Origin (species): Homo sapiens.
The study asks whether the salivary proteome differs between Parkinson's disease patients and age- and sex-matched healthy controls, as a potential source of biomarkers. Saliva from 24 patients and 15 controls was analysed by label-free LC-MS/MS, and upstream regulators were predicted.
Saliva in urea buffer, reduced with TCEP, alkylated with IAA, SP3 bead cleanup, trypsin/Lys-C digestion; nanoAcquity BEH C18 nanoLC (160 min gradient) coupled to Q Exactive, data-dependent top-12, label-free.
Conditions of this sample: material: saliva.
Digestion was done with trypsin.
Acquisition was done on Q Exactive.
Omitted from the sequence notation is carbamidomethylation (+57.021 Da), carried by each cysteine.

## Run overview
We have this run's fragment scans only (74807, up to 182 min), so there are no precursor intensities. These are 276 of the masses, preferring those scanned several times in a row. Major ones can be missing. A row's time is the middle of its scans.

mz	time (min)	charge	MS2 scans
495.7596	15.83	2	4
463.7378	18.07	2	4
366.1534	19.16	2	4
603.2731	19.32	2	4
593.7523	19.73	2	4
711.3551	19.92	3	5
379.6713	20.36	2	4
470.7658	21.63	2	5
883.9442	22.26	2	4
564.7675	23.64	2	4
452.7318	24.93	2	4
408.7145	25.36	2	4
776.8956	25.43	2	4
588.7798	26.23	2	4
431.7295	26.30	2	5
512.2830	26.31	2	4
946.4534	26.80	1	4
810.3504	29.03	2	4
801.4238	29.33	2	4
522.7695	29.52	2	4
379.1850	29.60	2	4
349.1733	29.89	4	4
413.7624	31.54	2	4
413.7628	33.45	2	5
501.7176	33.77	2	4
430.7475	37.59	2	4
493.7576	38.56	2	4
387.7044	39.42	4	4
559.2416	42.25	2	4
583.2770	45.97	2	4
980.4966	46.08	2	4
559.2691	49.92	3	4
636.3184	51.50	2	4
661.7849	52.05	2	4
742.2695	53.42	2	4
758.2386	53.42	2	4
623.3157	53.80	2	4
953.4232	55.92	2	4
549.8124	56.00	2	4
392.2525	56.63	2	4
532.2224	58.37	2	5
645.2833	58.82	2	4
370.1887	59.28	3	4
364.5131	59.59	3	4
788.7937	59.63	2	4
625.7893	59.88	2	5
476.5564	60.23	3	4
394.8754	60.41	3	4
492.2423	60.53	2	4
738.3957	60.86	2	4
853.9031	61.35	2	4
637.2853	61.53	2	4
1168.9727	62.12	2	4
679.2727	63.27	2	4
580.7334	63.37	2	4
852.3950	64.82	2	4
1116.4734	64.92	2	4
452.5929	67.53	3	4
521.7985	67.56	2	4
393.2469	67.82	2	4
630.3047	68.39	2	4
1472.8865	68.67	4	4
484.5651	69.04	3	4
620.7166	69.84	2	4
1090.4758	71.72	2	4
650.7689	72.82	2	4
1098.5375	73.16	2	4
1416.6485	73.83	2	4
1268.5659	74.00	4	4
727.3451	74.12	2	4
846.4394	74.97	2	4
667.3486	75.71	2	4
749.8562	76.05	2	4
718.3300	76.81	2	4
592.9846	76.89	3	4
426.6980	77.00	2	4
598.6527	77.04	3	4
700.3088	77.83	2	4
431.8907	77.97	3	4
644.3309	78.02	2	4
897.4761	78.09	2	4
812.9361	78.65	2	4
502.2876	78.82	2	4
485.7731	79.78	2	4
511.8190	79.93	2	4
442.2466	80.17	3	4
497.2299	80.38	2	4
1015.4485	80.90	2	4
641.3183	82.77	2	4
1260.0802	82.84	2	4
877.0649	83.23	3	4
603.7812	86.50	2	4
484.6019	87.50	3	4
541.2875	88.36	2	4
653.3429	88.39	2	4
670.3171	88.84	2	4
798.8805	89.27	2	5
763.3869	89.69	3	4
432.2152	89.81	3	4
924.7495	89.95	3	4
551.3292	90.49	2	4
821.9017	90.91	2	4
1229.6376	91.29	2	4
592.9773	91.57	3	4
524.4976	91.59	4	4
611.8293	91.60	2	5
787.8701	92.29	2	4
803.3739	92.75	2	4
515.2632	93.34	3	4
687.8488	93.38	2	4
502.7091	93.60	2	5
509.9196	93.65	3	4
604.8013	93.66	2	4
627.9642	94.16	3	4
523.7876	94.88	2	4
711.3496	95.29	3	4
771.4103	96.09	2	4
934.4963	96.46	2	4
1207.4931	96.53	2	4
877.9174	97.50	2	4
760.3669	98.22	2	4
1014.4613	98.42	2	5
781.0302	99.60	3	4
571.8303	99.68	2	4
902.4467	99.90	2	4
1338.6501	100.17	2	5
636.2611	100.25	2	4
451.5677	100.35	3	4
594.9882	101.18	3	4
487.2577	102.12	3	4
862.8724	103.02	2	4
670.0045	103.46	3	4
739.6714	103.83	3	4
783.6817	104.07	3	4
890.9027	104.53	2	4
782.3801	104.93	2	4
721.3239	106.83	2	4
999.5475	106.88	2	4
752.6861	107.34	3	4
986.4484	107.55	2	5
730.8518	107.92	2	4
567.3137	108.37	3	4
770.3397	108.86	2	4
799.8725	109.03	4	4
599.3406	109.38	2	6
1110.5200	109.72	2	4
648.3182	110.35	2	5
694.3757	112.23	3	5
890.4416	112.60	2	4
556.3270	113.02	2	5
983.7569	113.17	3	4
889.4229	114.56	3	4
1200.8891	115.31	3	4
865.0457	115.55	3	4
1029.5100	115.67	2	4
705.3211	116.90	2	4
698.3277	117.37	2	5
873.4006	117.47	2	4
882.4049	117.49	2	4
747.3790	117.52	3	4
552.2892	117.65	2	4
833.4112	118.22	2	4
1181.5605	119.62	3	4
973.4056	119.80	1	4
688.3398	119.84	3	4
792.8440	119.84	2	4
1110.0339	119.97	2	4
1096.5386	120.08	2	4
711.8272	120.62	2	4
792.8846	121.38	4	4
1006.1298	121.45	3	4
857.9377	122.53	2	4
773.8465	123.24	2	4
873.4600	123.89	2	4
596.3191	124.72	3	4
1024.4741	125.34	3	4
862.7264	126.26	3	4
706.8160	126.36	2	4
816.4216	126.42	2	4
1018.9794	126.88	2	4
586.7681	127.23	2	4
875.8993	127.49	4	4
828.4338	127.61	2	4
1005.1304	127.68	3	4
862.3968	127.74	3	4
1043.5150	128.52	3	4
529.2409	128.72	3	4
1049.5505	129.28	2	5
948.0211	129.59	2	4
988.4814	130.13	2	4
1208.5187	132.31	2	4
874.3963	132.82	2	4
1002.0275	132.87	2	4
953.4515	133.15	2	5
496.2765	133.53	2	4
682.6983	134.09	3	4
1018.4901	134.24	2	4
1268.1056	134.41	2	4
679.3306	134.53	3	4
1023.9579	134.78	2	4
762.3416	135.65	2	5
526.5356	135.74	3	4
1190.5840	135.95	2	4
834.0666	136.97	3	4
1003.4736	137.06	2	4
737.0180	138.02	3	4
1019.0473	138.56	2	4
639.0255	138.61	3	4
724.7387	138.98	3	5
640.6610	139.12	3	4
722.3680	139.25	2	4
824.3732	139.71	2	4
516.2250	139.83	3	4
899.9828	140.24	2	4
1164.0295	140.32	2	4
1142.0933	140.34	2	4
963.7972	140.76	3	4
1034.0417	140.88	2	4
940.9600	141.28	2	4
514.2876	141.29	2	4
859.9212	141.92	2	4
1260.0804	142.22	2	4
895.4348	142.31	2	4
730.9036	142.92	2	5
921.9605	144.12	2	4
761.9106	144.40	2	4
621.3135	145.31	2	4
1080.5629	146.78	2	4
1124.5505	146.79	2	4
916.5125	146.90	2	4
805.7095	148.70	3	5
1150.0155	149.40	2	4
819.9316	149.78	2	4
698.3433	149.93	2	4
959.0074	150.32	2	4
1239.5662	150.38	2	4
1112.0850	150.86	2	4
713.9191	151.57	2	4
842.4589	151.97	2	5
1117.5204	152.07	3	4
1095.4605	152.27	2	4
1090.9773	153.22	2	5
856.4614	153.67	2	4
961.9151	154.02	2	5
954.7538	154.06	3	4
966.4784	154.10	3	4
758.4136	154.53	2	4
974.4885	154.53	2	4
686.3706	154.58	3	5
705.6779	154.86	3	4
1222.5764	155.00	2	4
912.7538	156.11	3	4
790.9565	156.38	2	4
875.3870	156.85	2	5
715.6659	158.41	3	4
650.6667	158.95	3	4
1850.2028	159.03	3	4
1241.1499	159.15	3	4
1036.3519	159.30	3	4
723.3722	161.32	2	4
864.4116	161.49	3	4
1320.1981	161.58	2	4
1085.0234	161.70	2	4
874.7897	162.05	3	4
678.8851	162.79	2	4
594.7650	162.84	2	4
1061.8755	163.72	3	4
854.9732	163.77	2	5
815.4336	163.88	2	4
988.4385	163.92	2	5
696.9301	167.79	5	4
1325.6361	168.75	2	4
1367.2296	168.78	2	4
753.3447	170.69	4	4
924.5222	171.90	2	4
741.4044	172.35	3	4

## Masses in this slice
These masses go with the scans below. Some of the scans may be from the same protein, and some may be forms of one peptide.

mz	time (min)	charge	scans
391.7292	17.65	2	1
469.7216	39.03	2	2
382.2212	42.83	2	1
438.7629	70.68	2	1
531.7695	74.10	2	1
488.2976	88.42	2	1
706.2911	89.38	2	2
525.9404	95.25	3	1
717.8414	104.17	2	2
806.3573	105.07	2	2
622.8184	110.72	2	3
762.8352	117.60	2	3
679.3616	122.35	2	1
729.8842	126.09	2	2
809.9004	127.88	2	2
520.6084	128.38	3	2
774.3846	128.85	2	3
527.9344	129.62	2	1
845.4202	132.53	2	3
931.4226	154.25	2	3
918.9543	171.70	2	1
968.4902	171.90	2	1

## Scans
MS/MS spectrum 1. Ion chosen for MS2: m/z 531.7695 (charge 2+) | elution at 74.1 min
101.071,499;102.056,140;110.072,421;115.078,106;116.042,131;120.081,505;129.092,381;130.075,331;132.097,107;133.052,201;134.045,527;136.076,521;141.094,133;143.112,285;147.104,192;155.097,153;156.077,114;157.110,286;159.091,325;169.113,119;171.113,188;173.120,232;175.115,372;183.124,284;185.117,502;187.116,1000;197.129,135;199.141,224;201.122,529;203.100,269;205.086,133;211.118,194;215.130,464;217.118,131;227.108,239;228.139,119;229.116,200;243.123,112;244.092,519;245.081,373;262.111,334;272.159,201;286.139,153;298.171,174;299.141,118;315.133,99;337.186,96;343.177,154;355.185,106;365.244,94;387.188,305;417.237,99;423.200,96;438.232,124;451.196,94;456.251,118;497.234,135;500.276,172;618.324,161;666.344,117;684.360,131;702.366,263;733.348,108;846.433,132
Annotation: y1 134.045, b2 203.100, b4 417.237, b7 702.366, y2-H2O 244.092, y2-NH3 245.081, b3-H2O 298.171, b5-H2O 456.251, b7-H2O 684.360, Q immonium 101.071
Best candidate: TTLTGLDVQD (75%)
Protein: Carbonic anhydrase 6 (CA6, P23280), if the peptide is right

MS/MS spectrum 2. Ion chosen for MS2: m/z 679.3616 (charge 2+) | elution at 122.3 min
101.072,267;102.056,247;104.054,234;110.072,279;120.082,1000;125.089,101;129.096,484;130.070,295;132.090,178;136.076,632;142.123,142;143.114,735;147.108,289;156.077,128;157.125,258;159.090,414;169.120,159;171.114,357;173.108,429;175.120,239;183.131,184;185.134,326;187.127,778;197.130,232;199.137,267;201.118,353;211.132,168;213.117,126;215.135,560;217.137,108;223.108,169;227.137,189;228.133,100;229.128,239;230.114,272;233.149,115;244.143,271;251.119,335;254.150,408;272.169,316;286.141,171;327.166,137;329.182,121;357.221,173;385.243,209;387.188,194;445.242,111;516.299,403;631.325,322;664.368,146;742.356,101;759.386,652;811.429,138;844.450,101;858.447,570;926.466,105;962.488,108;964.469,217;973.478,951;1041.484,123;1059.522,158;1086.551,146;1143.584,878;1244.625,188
Annotation: y1 175.120, y2 272.169, y4 516.299, y5 631.325, y6 759.386, y7 858.447, y10 1143.584, y11 1244.625, b2 215.135, b4 385.243, b9 973.478, b10 1086.551, y6-NH3 742.356, b2-H2O 197.130, b3-H2O 254.150, int. GLD 286.141, int. TGLD 387.188, Q immonium 101.072, M immonium 104.054
Best candidate: LTGLDVQDMLPR (99%)
Protein: Carbonic anhydrase 6 (CA6, P23280)

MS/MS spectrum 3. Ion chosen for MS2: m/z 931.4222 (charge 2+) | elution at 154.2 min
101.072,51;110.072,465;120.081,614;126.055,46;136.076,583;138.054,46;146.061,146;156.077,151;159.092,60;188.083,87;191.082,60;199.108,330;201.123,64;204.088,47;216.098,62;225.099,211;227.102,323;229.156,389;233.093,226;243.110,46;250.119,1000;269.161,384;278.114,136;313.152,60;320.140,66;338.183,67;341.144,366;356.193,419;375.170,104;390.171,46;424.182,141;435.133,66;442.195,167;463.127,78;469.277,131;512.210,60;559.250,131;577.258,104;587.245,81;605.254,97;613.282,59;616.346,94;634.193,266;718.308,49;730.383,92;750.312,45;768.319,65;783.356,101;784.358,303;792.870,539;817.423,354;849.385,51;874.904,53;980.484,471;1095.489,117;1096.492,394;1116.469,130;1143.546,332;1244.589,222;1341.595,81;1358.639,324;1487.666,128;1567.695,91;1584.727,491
Annotation: y2 269.161, y3 356.193, y4 469.277, y5 616.346, y6 730.383, y7 817.423, y8 980.484, y9 1143.546, y10 1244.589, y11 1358.639, y13 1584.727, y13++ 792.870, b2 278.114, b3 375.170, y3-H2O 338.183, y13-NH3 1567.695, y13-NH3++ 784.358, a2 250.119, int. PE-CO 199.108, int. IS 201.123, int. NT 216.098, int. SH 225.099, int. PE 227.102, int. PEN 341.144, int. PENT 442.195, int. PENTY 605.254, int. PENTYY 768.319, H immonium 110.072, F immonium 120.081, Y immonium 136.076
Best candidate: NYPENTYYSNFISHL (99%)
Protein: Carbonic anhydrase 6 (CA6, P23280)

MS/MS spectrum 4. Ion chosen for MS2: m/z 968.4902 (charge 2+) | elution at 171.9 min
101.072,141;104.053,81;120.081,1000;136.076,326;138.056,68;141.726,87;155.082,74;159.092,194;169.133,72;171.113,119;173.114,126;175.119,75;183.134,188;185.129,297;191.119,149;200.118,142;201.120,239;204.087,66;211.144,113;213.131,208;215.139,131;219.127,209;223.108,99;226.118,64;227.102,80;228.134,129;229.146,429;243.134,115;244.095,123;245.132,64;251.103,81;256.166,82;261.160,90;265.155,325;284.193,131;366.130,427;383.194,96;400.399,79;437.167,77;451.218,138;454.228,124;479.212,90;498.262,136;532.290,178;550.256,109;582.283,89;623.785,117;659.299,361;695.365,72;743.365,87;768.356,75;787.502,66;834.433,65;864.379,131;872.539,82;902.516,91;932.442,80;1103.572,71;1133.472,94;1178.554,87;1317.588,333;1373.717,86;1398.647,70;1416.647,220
Annotation: y2 265.155, b2 251.103, b3 366.130, b4 479.212, b5 550.256, b8 864.379, b11 1133.472, b13 1317.588, b14 1416.647, b14-H2O 1398.647, a2 223.108, a4 451.218, int. LAA 256.166, int. PDGL 383.194, int. PDGLA 454.228, Q immonium 101.072, F immonium 120.081, Y immonium 136.076
Best candidate: SYDIAQDAPDGLAVLAAFV (99%)
Protein: Carbonic anhydrase 6 (CA6, P23280)

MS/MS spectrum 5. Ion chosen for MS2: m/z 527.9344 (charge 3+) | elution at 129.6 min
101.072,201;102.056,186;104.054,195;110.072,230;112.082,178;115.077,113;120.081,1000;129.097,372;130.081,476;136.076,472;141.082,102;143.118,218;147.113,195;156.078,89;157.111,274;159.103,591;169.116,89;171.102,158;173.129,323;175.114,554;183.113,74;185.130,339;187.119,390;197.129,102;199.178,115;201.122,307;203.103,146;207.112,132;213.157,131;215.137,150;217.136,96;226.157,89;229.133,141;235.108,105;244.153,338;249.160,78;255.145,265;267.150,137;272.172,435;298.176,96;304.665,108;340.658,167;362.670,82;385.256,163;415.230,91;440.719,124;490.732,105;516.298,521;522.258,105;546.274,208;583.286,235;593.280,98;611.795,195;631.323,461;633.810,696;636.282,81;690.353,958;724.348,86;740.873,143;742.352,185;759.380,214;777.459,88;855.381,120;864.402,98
Compared with scan 2, this peptide measures about 224.07 Da heavier. The peaks in common include that scan's y2, y4, y5 and y6.
Annotation: y2 272.172, y3 385.256, y4 516.298, y5 631.323, y6 759.380, y10++ 583.286, y11++ 633.810, y12++ 690.353, y13++ 740.873, b2 203.103, b7 724.348, y2-NH3 255.145, y6-NH3 742.352, b3-H2O 298.176, p-NH3+++ 522.258, Q immonium 101.072, M immonium 104.054
Best candidate: TTLTGLDVQDMLPR with a sodium ion in place of a proton (+21.982 Da) (unlocalised) (90%)
Protein: Carbonic anhydrase 6 (CA6, P23280)

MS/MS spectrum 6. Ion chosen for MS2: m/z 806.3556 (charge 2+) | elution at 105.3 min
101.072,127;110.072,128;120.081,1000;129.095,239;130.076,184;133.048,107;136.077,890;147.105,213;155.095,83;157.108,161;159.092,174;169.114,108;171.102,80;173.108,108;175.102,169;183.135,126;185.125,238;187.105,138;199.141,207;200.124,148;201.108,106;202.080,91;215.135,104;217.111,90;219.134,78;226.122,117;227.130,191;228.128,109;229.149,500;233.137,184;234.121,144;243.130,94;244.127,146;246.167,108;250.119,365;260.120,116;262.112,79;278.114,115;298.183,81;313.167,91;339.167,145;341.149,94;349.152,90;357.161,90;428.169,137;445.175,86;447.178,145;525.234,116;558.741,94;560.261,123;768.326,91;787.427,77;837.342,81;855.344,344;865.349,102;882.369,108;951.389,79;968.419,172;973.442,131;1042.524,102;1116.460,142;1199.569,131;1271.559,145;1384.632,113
Annotation: y2 219.134, b2 278.114, b7 882.369, b3-H2O 357.161, b7-NH3 865.349, a2 250.119, int. PEN 341.149, int. SNF 349.152, F immonium 120.081, Y immonium 136.077
Best candidate: NYPENTYYSNFIS (35%)
Protein: Carbonic anhydrase 6 (CA6, P23280), if the peptide is right

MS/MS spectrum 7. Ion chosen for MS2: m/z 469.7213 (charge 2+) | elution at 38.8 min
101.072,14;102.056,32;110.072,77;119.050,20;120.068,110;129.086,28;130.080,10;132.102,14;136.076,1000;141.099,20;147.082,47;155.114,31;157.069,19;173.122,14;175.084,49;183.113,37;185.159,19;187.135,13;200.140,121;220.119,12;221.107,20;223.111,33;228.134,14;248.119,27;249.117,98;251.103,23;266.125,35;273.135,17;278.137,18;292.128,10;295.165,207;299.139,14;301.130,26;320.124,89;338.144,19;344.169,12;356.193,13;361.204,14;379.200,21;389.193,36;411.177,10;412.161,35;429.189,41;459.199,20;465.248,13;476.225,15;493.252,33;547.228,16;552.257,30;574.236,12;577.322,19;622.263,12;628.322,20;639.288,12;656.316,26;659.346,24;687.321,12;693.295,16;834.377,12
Annotation: y4++ 292.128, b2 228.134, b3 356.193, b4 493.252, b5 656.316, y1-H2O 102.056, y5-H2O 693.295, b4-NH3 476.225, b5-NH3 639.288, a2 200.140, a5 628.322, int. QH 266.125, int. HY-CO 273.135, int. HY 301.130, int. QHY 429.189, Q immonium 101.072, H immonium 110.072, Y immonium 136.076
Best candidate: NLQHYYT (40%)
Protein: Carbonic anhydrase 6 (CA6, P23280), if the peptide is right

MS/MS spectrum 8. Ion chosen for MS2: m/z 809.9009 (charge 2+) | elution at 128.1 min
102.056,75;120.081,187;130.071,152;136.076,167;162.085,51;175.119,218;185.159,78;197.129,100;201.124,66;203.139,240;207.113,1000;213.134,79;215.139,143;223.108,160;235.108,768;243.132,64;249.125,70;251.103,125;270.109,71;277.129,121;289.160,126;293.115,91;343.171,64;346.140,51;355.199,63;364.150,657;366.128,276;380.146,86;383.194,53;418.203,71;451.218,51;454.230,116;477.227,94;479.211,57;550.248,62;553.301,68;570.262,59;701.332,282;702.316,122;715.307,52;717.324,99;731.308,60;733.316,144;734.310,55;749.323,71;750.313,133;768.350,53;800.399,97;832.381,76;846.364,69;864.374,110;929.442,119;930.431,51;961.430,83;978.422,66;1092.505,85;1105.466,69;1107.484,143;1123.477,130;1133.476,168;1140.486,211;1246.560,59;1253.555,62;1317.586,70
Against scan 4, the neutral mass is about 317.18 Da lighter. Shared peaks include scan 4's b2, b3, b4, b5, b8, b11 and b13.
Annotation: y2 203.139, b2 251.103, b3 366.128, b4 479.211, b5 550.248, b8 864.374, b9 961.430, b11 1133.476, b12 1246.560, b13 1317.586, b8-H2O 846.364, a2 223.108, a4 451.218, Y immonium 136.076
Best candidate: SYDIAQDAPDGLAVLA (99%)
Protein: Carbonic anhydrase 6 (CA6, P23280)

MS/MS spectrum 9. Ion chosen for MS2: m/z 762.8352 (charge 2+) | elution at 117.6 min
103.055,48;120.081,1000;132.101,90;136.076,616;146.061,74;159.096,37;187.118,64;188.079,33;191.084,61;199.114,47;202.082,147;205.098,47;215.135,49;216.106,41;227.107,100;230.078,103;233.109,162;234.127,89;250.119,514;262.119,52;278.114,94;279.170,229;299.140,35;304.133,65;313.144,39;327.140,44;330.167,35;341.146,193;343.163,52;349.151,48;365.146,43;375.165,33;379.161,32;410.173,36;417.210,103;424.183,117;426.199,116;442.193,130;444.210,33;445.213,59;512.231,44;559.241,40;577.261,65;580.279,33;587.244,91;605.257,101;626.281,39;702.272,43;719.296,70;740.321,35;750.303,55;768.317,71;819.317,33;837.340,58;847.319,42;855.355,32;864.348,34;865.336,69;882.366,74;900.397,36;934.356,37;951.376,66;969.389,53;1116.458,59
Relative to scan 3, the neutral mass is about 337.17 Da lighter. Recurring here: scan 3's b2 and b3. Shifted by that mass: that scan's y4 to 132.101 (y1 here), y5 to 279.170 (y2 here).
Annotation: y1 132.101, y2 279.170, b2 278.114, b3 375.165, b6 719.296, b7 882.366, y5-NH3 626.281, b6-NH3 702.272, b7-H2O 864.348, b7-NH3 865.336, a2 250.119, int. SN 202.082, int. NF 262.119, int. PEN 341.146, int. SNF 349.151, int. YSN 365.146, int. NTY 379.161, int. PENT 442.193, int. PENTY 605.257, int. PENTYY 768.317, F immonium 120.081, Y immonium 136.076
Best candidate: NYPENTYYSNFI (98%)
Protein: Carbonic anhydrase 6 (CA6, P23280)

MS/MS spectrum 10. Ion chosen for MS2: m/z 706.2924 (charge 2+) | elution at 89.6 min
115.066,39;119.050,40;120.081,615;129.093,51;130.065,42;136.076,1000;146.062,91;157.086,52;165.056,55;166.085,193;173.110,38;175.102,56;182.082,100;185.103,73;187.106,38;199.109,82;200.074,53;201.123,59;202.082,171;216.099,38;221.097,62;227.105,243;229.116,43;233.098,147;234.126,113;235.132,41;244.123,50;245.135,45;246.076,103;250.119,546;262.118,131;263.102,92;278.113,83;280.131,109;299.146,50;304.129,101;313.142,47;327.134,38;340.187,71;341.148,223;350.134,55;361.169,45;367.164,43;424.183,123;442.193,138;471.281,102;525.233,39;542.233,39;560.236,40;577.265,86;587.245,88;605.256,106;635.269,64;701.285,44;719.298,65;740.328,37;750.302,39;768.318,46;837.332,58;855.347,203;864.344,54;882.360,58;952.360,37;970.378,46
Compared with scan 9, the neutral mass is about 113.09 Da lighter. Recurring here: that scan's b2, b6 and b7. Moved by the same mass: that scan's y2 to 166.085 (y1 here).
Annotation: y1 166.085, y2 280.131, y3 367.164, b2 278.113, b6 719.298, b7 882.360, y2-H2O 262.118, y2-NH3 263.102, y3-NH3 350.134, b6-H2O 701.285, b7-H2O 864.344, a2 250.119, int. SN 202.082, int. NT 216.099, int. YY 327.134, int. PENT 442.193, int. PENTY 605.256, int. PENTYY 768.318, F immonium 120.081, Y immonium 136.076
Best candidate: NYPENTYYSNF (90%)
Protein: Carbonic anhydrase 6 (CA6, P23280)

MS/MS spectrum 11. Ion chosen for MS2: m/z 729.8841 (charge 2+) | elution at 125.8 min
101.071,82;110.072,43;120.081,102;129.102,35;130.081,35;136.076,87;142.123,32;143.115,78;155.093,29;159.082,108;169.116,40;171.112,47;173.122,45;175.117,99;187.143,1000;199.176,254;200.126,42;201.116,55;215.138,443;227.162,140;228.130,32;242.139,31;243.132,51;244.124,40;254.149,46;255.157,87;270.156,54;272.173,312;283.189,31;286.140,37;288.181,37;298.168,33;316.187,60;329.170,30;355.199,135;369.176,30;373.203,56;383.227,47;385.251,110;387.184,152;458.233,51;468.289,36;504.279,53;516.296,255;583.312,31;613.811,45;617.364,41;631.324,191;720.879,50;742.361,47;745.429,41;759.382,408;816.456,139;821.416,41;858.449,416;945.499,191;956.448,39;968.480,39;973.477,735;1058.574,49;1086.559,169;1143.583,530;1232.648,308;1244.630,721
Against scan 2, this peptide measures about 101.05 Da heavier. The peaks in common include scan 2's y1, y2, y4, y5, y6, y7, y10 and y11. Moved by the same mass: scan 2's b2 to 316.187 (b3 here).
Annotation: y1 175.117, y2 272.173, y4 516.296, y5 631.324, y6 759.382, y7 858.449, y8 973.477, y9 1086.559, y10 1143.583, y11 1244.630, b2 215.138, b3 316.187, y6-NH3 742.361, y8-NH3 956.448, y11-H2O++ 613.811, b4-H2O 355.199, b6-H2O 583.312, a2 187.143, p-H2O++ 720.879, int. GL 171.112, int. GLD 286.140, int. TGLD 387.184, Q immonium 101.071
Best candidate: TLTGLDVQDMLPR (99%)
Protein: Carbonic anhydrase 6 (CA6, P23280)

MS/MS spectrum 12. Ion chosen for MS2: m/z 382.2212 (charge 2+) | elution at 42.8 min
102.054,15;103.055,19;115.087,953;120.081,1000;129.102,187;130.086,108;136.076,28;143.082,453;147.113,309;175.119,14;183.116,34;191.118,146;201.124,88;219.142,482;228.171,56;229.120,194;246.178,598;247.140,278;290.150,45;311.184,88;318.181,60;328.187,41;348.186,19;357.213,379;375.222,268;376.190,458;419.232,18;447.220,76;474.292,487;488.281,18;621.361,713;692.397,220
Annotation: y1 147.113, y2 246.178, y3 375.222, y4 474.292, y5 621.361, y5++ 311.184, y6 692.397, b2 143.082, b3 290.150, y1-H2O 129.102, y1-NH3 130.086, y2-H2O 228.171, y3-H2O 357.213, a2 115.087, int. VE-CO 201.124, int. VE 229.120, int. AFV 318.181, int. VEV 328.187, int. FVE 376.190, int. AFVE 447.220, E immonium 102.054, F immonium 120.081
Best candidate: AAFVEVK (99%)
Protein: Carbonic anhydrase 6 (CA6, P23280)

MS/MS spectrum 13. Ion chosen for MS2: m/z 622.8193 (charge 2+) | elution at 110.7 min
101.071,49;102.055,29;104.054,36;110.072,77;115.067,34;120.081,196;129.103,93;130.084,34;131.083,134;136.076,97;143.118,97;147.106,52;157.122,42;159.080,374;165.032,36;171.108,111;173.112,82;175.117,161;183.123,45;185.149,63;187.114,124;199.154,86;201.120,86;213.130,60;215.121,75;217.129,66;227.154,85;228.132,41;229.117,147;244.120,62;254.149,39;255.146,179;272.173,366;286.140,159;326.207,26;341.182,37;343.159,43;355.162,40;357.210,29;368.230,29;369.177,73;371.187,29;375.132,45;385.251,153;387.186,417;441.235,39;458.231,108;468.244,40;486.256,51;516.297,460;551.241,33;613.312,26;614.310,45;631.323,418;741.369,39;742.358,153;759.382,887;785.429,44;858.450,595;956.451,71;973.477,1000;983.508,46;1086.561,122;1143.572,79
Compared with scan 2, this peptide measures about 113.08 Da lighter. Shared peaks include scan 2's y1, y2, y4, y5, y6, y7 and y10. Moved by the same mass: scan 2's b10 to 973.477 (b9 here).
Annotation: y1 175.117, y2 272.173, y3 385.251, y4 516.297, y5 631.323, y6 759.382, y7 858.450, y9 1086.561, y10 1143.572, b4 387.186, b5 486.256, b6 614.310, b9 973.477, y2-NH3 255.146, y3-NH3 368.230, y5-H2O 613.312, y6-H2O 741.369, y6-NH3 742.358, y6-H2O++ 371.187, b3-H2O 254.149, b4-H2O 369.177, b5-H2O 468.244, b9-NH3 956.451, a2 131.083, int. VQ 228.132, int. LD 229.117, int. GLD 286.140, int. DVQ 343.159, int. QDM 375.132, Q immonium 101.071, M immonium 104.054
Best candidate: TGLDVQDMLPR (99%)
Protein: Carbonic anhydrase 6 (CA6, P23280)

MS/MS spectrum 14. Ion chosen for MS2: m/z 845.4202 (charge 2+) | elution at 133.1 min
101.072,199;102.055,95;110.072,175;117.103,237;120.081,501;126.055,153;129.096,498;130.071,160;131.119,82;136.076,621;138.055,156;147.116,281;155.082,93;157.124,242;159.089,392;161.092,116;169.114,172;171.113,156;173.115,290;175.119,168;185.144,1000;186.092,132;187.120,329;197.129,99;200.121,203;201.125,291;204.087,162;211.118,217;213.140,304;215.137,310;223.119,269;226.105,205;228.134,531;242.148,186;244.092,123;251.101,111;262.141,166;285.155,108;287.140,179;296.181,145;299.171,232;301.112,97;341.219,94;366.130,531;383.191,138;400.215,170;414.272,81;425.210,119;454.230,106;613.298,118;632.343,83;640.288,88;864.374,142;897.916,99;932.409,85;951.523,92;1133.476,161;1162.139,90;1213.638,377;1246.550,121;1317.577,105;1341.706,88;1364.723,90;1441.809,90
Compared with scan 8, this peptide measures about 71.04 Da heavier. Shared peaks include scan 8's b2, b3, b8, b11 and b12.
Annotation: y2 161.092, b2 251.101, b3 366.130, b8 864.374, b11 1133.476, b12 1246.550, Q immonium 101.072, Y immonium 136.076
Best candidate: SYDIAQDAPDGLAVLAA (75%)
Protein: Carbonic anhydrase 6 (CA6, P23280), if the peptide is right

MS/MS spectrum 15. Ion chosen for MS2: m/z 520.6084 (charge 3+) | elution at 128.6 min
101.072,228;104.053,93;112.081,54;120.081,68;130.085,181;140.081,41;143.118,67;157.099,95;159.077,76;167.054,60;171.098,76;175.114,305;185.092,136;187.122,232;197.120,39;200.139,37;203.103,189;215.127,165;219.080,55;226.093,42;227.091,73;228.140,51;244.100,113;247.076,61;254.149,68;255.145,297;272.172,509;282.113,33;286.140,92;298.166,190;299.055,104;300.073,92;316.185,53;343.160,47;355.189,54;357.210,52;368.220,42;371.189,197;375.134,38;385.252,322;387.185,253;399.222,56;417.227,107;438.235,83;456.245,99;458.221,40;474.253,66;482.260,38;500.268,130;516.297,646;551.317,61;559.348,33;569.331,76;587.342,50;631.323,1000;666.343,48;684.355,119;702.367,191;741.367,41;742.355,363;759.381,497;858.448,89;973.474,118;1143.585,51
Relative to scan 5, this peptide measures about 21.98 Da lighter. The peaks in common include that scan's b2, y2, y3, y4, y5 and y6. Shifted by that mass: scan 5's b7 to 702.367.
Annotation: y2 272.172, y3 385.252, y4 516.297, y5 631.323, y6 759.381, y7 858.448, y8 973.474, y10 1143.585, b2 203.103, b3 316.185, b4 417.227, b5 474.253, b6 587.342, b7 702.367, y2-NH3 255.145, y6-H2O 741.367, y6-NH3 742.355, y6-H2O++ 371.189, b2-H2O 185.092, b4-H2O 399.222, b5-H2O 456.245, b6-H2O 569.331, b7-H2O 684.355, a6 559.348, int. TG 159.077, int. DM-CO 219.080, int. DM 247.076, int. GLD 286.140, int. DVQ 343.160, int. QDM 375.134, int. TGLD 387.185, Q immonium 101.072, M immonium 104.053
Best candidate: TTLTGLDVQDMLPR (99%)
Protein: Carbonic anhydrase 6 (CA6, P23280)

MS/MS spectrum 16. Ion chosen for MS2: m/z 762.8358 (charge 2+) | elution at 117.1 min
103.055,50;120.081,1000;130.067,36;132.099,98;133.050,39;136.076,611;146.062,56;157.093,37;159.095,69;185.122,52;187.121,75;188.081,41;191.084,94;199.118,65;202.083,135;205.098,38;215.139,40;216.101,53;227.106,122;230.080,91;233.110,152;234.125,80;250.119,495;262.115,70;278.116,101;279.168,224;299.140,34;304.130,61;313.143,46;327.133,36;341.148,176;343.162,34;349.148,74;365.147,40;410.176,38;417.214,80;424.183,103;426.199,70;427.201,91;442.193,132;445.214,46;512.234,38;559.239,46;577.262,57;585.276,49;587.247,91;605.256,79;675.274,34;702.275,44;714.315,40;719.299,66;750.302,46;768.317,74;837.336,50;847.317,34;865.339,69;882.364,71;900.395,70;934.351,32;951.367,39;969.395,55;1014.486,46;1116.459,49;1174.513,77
The same precursor as scan 9. Recurring here: that scan's b2, b6, b7 and y2.
Annotation: y2 279.168, b2 278.116, b6 719.299, b7 882.364, b6-NH3 702.275, b7-NH3 865.339, a2 250.119, int. SN 202.083, int. YY-CO 299.140, int. YY 327.133, int. PEN 341.148, int. SNF 349.148, int. YSN 365.147, int. PENT 442.193, int. PENTY 605.256, int. PENTYY 768.317, F immonium 120.081, Y immonium 136.076
Best candidate: NYPENTYYSNFI (65%)
Protein: Carbonic anhydrase 6 (CA6, P23280), if the peptide is right

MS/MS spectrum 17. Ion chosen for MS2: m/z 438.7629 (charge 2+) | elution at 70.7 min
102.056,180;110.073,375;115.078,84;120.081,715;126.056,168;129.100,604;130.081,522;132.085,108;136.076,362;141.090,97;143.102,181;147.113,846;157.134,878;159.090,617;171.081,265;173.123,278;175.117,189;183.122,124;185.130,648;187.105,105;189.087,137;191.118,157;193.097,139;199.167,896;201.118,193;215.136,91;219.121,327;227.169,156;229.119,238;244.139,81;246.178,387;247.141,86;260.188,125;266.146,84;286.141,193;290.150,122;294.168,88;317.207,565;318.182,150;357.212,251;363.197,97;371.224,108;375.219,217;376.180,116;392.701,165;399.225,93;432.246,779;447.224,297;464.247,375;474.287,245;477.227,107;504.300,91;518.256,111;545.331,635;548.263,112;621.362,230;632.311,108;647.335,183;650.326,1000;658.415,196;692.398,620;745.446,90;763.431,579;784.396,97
Against scan 12, this peptide measures about 113.08 Da heavier. Shared peaks include scan 12's y1, y2, y3, y4, y5 and y6.
Annotation: y1 147.113, y2 246.178, y3 375.219, y4 474.287, y5 621.362, y6 692.398, y7 763.431, b2 185.130, y3-H2O 357.212, a2 157.134, int. AAF 290.150, int. AFV 318.182, int. AFVE 447.224, E immonium 102.056, F immonium 120.081
Best candidate: LAAFVEVK (99%)
Protein: Carbonic anhydrase 6 (CA6, P23280)

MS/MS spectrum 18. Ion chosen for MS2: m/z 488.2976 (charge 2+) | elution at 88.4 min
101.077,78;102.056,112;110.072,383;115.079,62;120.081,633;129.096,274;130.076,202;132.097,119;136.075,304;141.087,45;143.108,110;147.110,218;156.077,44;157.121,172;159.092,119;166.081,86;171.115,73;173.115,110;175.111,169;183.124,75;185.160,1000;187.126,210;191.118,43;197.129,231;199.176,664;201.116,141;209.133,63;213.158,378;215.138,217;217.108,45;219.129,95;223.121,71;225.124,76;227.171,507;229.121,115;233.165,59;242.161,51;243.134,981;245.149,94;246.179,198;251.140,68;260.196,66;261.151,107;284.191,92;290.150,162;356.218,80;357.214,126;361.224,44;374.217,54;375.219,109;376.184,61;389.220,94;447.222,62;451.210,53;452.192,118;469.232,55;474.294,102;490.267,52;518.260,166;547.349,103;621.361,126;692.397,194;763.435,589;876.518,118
Against scan 17, the neutral mass is about 99.07 Da heavier. Shared peaks include that scan's y1, y2, y3, y4, y5, y6 and y7.
Annotation: y1 147.110, y2 246.179, y3 375.219, y4 474.294, y5 621.361, y6 692.397, y7 763.435, y8 876.518, b2 213.158, y3-H2O 357.214, int. AAF 290.150, int. FVE 376.184, int. AAFV 389.220, int. AFVE 447.222, E immonium 102.056, F immonium 120.081
Best candidate: VLAAFVEVK (99%)
Protein: Carbonic anhydrase 6 (CA6, P23280)

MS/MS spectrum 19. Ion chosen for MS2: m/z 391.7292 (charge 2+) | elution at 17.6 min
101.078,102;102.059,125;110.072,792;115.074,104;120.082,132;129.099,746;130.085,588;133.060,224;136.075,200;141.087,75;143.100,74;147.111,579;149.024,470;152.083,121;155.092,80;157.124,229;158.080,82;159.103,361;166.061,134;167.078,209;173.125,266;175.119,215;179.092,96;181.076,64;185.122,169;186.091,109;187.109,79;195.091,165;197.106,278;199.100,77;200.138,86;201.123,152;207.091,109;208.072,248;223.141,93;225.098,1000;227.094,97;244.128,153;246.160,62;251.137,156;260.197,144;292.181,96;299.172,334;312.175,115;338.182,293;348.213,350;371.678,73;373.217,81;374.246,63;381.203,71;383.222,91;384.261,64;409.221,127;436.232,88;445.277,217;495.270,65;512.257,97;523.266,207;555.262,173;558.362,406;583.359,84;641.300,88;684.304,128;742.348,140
Annotation: y1 147.111, y2 260.197, y3 374.246, y4 445.277, y4++ 223.141, y5 558.362, y6++ 348.213, b2 225.098, b3 338.182, b4 409.221, b5 523.266, y1-NH3 130.085, b2-H2O 207.091, a2 197.106, a5 495.270, p-NH3++ 383.222, int. LAN 299.172, int. HLAN 436.232, H immonium 110.072
Best candidate: SHLANIK (99%)
Protein: Carbonic anhydrase 6 (CA6, P23280)

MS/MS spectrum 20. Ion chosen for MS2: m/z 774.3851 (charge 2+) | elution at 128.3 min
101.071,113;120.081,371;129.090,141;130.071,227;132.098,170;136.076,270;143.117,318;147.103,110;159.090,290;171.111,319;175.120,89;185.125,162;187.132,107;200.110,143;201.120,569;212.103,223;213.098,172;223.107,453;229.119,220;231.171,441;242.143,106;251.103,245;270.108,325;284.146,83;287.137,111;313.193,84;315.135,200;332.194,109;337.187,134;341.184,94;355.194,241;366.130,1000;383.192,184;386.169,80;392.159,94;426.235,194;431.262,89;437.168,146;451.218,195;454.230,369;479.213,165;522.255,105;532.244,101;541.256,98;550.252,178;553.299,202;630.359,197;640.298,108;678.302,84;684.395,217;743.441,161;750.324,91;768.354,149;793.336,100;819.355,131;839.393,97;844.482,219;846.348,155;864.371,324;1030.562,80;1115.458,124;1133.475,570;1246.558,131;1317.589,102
Compared with scan 8, the neutral mass is about 71.03 Da lighter. The peaks in common include that scan's b2, b3, b4, b5, b8, b11, b12 and b13.
Annotation: y2 231.171, y7 684.395, b2 251.103, b3 366.130, b4 479.213, b5 550.252, b6 678.302, b7 793.336, b8 864.371, b11 1133.475, b12 1246.558, b13 1317.589, b5-H2O 532.244, b11-H2O 1115.458, a2 223.107, a4 451.218, a5 522.255, int. PDG 270.108, int. PDGL 383.192, int. AQDA 386.169, int. PDGLA 454.230, int. PDGLAV 553.299, Q immonium 101.071, Y immonium 136.076
Best candidate: SYDIAQDAPDGLAVL (99%)
Protein: Carbonic anhydrase 6 (CA6, P23280)

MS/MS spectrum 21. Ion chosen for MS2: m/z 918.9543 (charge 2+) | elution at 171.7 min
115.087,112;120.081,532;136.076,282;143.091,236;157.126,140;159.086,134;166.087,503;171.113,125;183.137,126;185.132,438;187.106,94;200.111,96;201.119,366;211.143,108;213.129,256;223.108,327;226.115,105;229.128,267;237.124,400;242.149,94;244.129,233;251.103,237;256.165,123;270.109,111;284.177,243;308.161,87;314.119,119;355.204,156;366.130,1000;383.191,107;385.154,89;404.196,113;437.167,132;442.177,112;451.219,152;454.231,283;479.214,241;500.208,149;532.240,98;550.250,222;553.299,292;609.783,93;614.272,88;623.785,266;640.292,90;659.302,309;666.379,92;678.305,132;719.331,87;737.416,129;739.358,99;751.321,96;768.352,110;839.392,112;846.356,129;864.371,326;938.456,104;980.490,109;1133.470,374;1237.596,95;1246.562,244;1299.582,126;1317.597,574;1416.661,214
Compared with scan 4, the neutral mass is about 99.07 Da lighter. The peaks in common include that scan's b2, b3, b4, b5, b8, b11, b13 and b14. Shifted by that mass: scan 4's y2 to 166.087 (y1 here).
Annotation: y1 166.087, y2 237.124, y3 308.161, b2 251.103, b3 366.130, b4 479.214, b5 550.250, b6 678.305, b8 864.371, b11 1133.470, b12 1246.562, b13 1317.597, b14 1416.661, b5-H2O 532.240, b8-H2O 846.356, b13-H2O 1299.582, a2 223.108, a4 451.219, int. GL 171.113, int. GLA 242.149, int. LAA 256.165, int. PDG 270.109, int. PDGL 383.191, int. PDGLA 454.231, int. PDGLAV 553.299, F immonium 120.081, Y immonium 136.076
Best candidate: SYDIAQDAPDGLAVLAAF (99%)
Protein: Carbonic anhydrase 6 (CA6, P23280)

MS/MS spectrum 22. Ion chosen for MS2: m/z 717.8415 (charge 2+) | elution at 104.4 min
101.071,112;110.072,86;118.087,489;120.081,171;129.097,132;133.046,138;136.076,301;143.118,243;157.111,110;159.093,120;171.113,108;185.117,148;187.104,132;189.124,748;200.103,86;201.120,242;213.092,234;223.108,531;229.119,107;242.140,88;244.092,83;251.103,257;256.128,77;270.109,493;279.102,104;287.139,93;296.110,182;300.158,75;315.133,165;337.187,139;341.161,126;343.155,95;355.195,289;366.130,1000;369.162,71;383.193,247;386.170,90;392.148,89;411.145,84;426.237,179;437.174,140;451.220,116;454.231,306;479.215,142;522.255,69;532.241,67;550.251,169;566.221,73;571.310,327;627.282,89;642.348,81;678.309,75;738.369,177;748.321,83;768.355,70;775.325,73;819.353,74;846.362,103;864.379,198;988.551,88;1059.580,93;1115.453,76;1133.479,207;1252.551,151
Relative to scan 20, this peptide measures about 113.09 Da lighter. Shared peaks include that scan's b2, b3, b4, b5, b6, b8 and b11. Shifted by that mass: scan 20's y2 to 118.087 (y1 here), y7 to 571.310 (y6 here).
Annotation: y1 118.087, y2 189.124, y6 571.310, y7 642.348, b2 251.103, b3 366.130, b4 479.215, b5 550.251, b6 678.309, b8 864.379, b11 1133.479, y2-H2O 171.113, b5-H2O 532.241, b7-H2O 775.325, b8-H2O 846.362, a2 223.108, a4 451.220, a5 522.255, int. AQ 200.103, int. DI 229.119, int. QD 244.092, int. PDG 270.109, int. DIA 300.158, int. AQD 315.133, int. PDGL 383.193, int. AQDA 386.170, int. PDGLA 454.231, Q immonium 101.071, Y immonium 136.076
Best candidate: SYDIAQDAPDGLAV (99%)
Protein: Carbonic anhydrase 6 (CA6, P23280)

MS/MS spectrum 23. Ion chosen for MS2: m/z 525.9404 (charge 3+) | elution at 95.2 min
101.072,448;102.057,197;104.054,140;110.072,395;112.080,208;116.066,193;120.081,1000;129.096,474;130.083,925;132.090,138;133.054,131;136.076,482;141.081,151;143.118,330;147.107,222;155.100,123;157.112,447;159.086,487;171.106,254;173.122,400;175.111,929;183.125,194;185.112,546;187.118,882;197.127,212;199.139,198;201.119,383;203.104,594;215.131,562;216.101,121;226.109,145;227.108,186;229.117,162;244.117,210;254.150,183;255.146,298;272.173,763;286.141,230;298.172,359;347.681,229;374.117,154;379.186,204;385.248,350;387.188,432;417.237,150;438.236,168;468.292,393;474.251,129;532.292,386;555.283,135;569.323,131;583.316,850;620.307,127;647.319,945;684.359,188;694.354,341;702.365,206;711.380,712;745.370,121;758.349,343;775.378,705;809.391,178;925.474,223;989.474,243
Compared with scan 15, this peptide measures about 16.00 Da heavier. The peaks in common include that scan's b2, b4, b5, b7 and y2. Shifted by that mass: that scan's y4 to 532.292, y5 to 647.319, y6 to 775.378, y8 to 989.474.
Annotation: y2 272.173, y4 532.292, y5 647.319, y6 775.378, y8 989.474, b2 203.104, b4 417.237, b5 474.251, b7 702.365, y2-NH3 255.146, y4-CH4SO 468.292, y6-CH4SO 711.380, y6-NH3 758.349, y6-H2O++ 379.186, y8-CH4SO 925.474, b3-H2O 298.172, b6-H2O 569.323, b7-H2O 684.359, a2 175.111, int. GLD 286.141, int. LTGL 385.248, int. TGLD 387.188, Q immonium 101.072, M immonium 104.054
Best candidate: TTLTGLDVQDM(ox)LPR (99%)
Protein: Carbonic anhydrase 6 (CA6, P23280)

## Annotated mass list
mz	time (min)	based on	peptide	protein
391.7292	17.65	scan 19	SHLANIK	CA6
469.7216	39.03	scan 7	NLQHYYT (only a guess)	CA6, if the peptide is right
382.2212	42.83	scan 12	AAFVEVK	CA6
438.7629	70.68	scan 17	LAAFVEVK	CA6
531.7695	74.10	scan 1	TTLTGLDVQD (uncertain)	CA6, if the peptide is right
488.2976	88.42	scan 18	VLAAFVEVK	CA6
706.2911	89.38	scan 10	NYPENTYYSNF	CA6
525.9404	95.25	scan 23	TTLTGLDVQDM(ox)LPR	CA6
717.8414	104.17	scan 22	SYDIAQDAPDGLAV	CA6
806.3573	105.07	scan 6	NYPENTYYSNFIS (only a guess)	CA6, if the peptide is right
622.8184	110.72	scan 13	TGLDVQDMLPR	CA6
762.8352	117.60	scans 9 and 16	NYPENTYYSNFI	CA6
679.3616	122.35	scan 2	LTGLDVQDMLPR	CA6
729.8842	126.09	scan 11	TLTGLDVQDMLPR	CA6
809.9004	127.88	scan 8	SYDIAQDAPDGLAVLA	CA6
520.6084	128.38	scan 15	TTLTGLDVQDMLPR	CA6
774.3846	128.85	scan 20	SYDIAQDAPDGLAVL	CA6
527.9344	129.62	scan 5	TTLTGLDVQDMLPR, carrying a sodium ion in place of a proton (+21.982 Da) at an undetermined site	CA6
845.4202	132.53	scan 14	SYDIAQDAPDGLAVLAA (uncertain)	CA6, if the peptide is right
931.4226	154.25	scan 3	NYPENTYYSNFISHL	CA6
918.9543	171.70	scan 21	SYDIAQDAPDGLAVLAAF	CA6
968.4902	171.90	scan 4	SYDIAQDAPDGLAVLAAFV	CA6

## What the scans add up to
- Scans 2, 3, 4, 5, 8, 9, 10, 11, 12, 13, 15, 17, 18, 19, 20, 21, 22 and 23: 16 peptides of Carbonic anhydrase 6 (CA6, P23280). These scans cover residues 148-188 and 194-207 of its 308 residues. Scans 1, 6, 7, 14 and 16 may belong here too.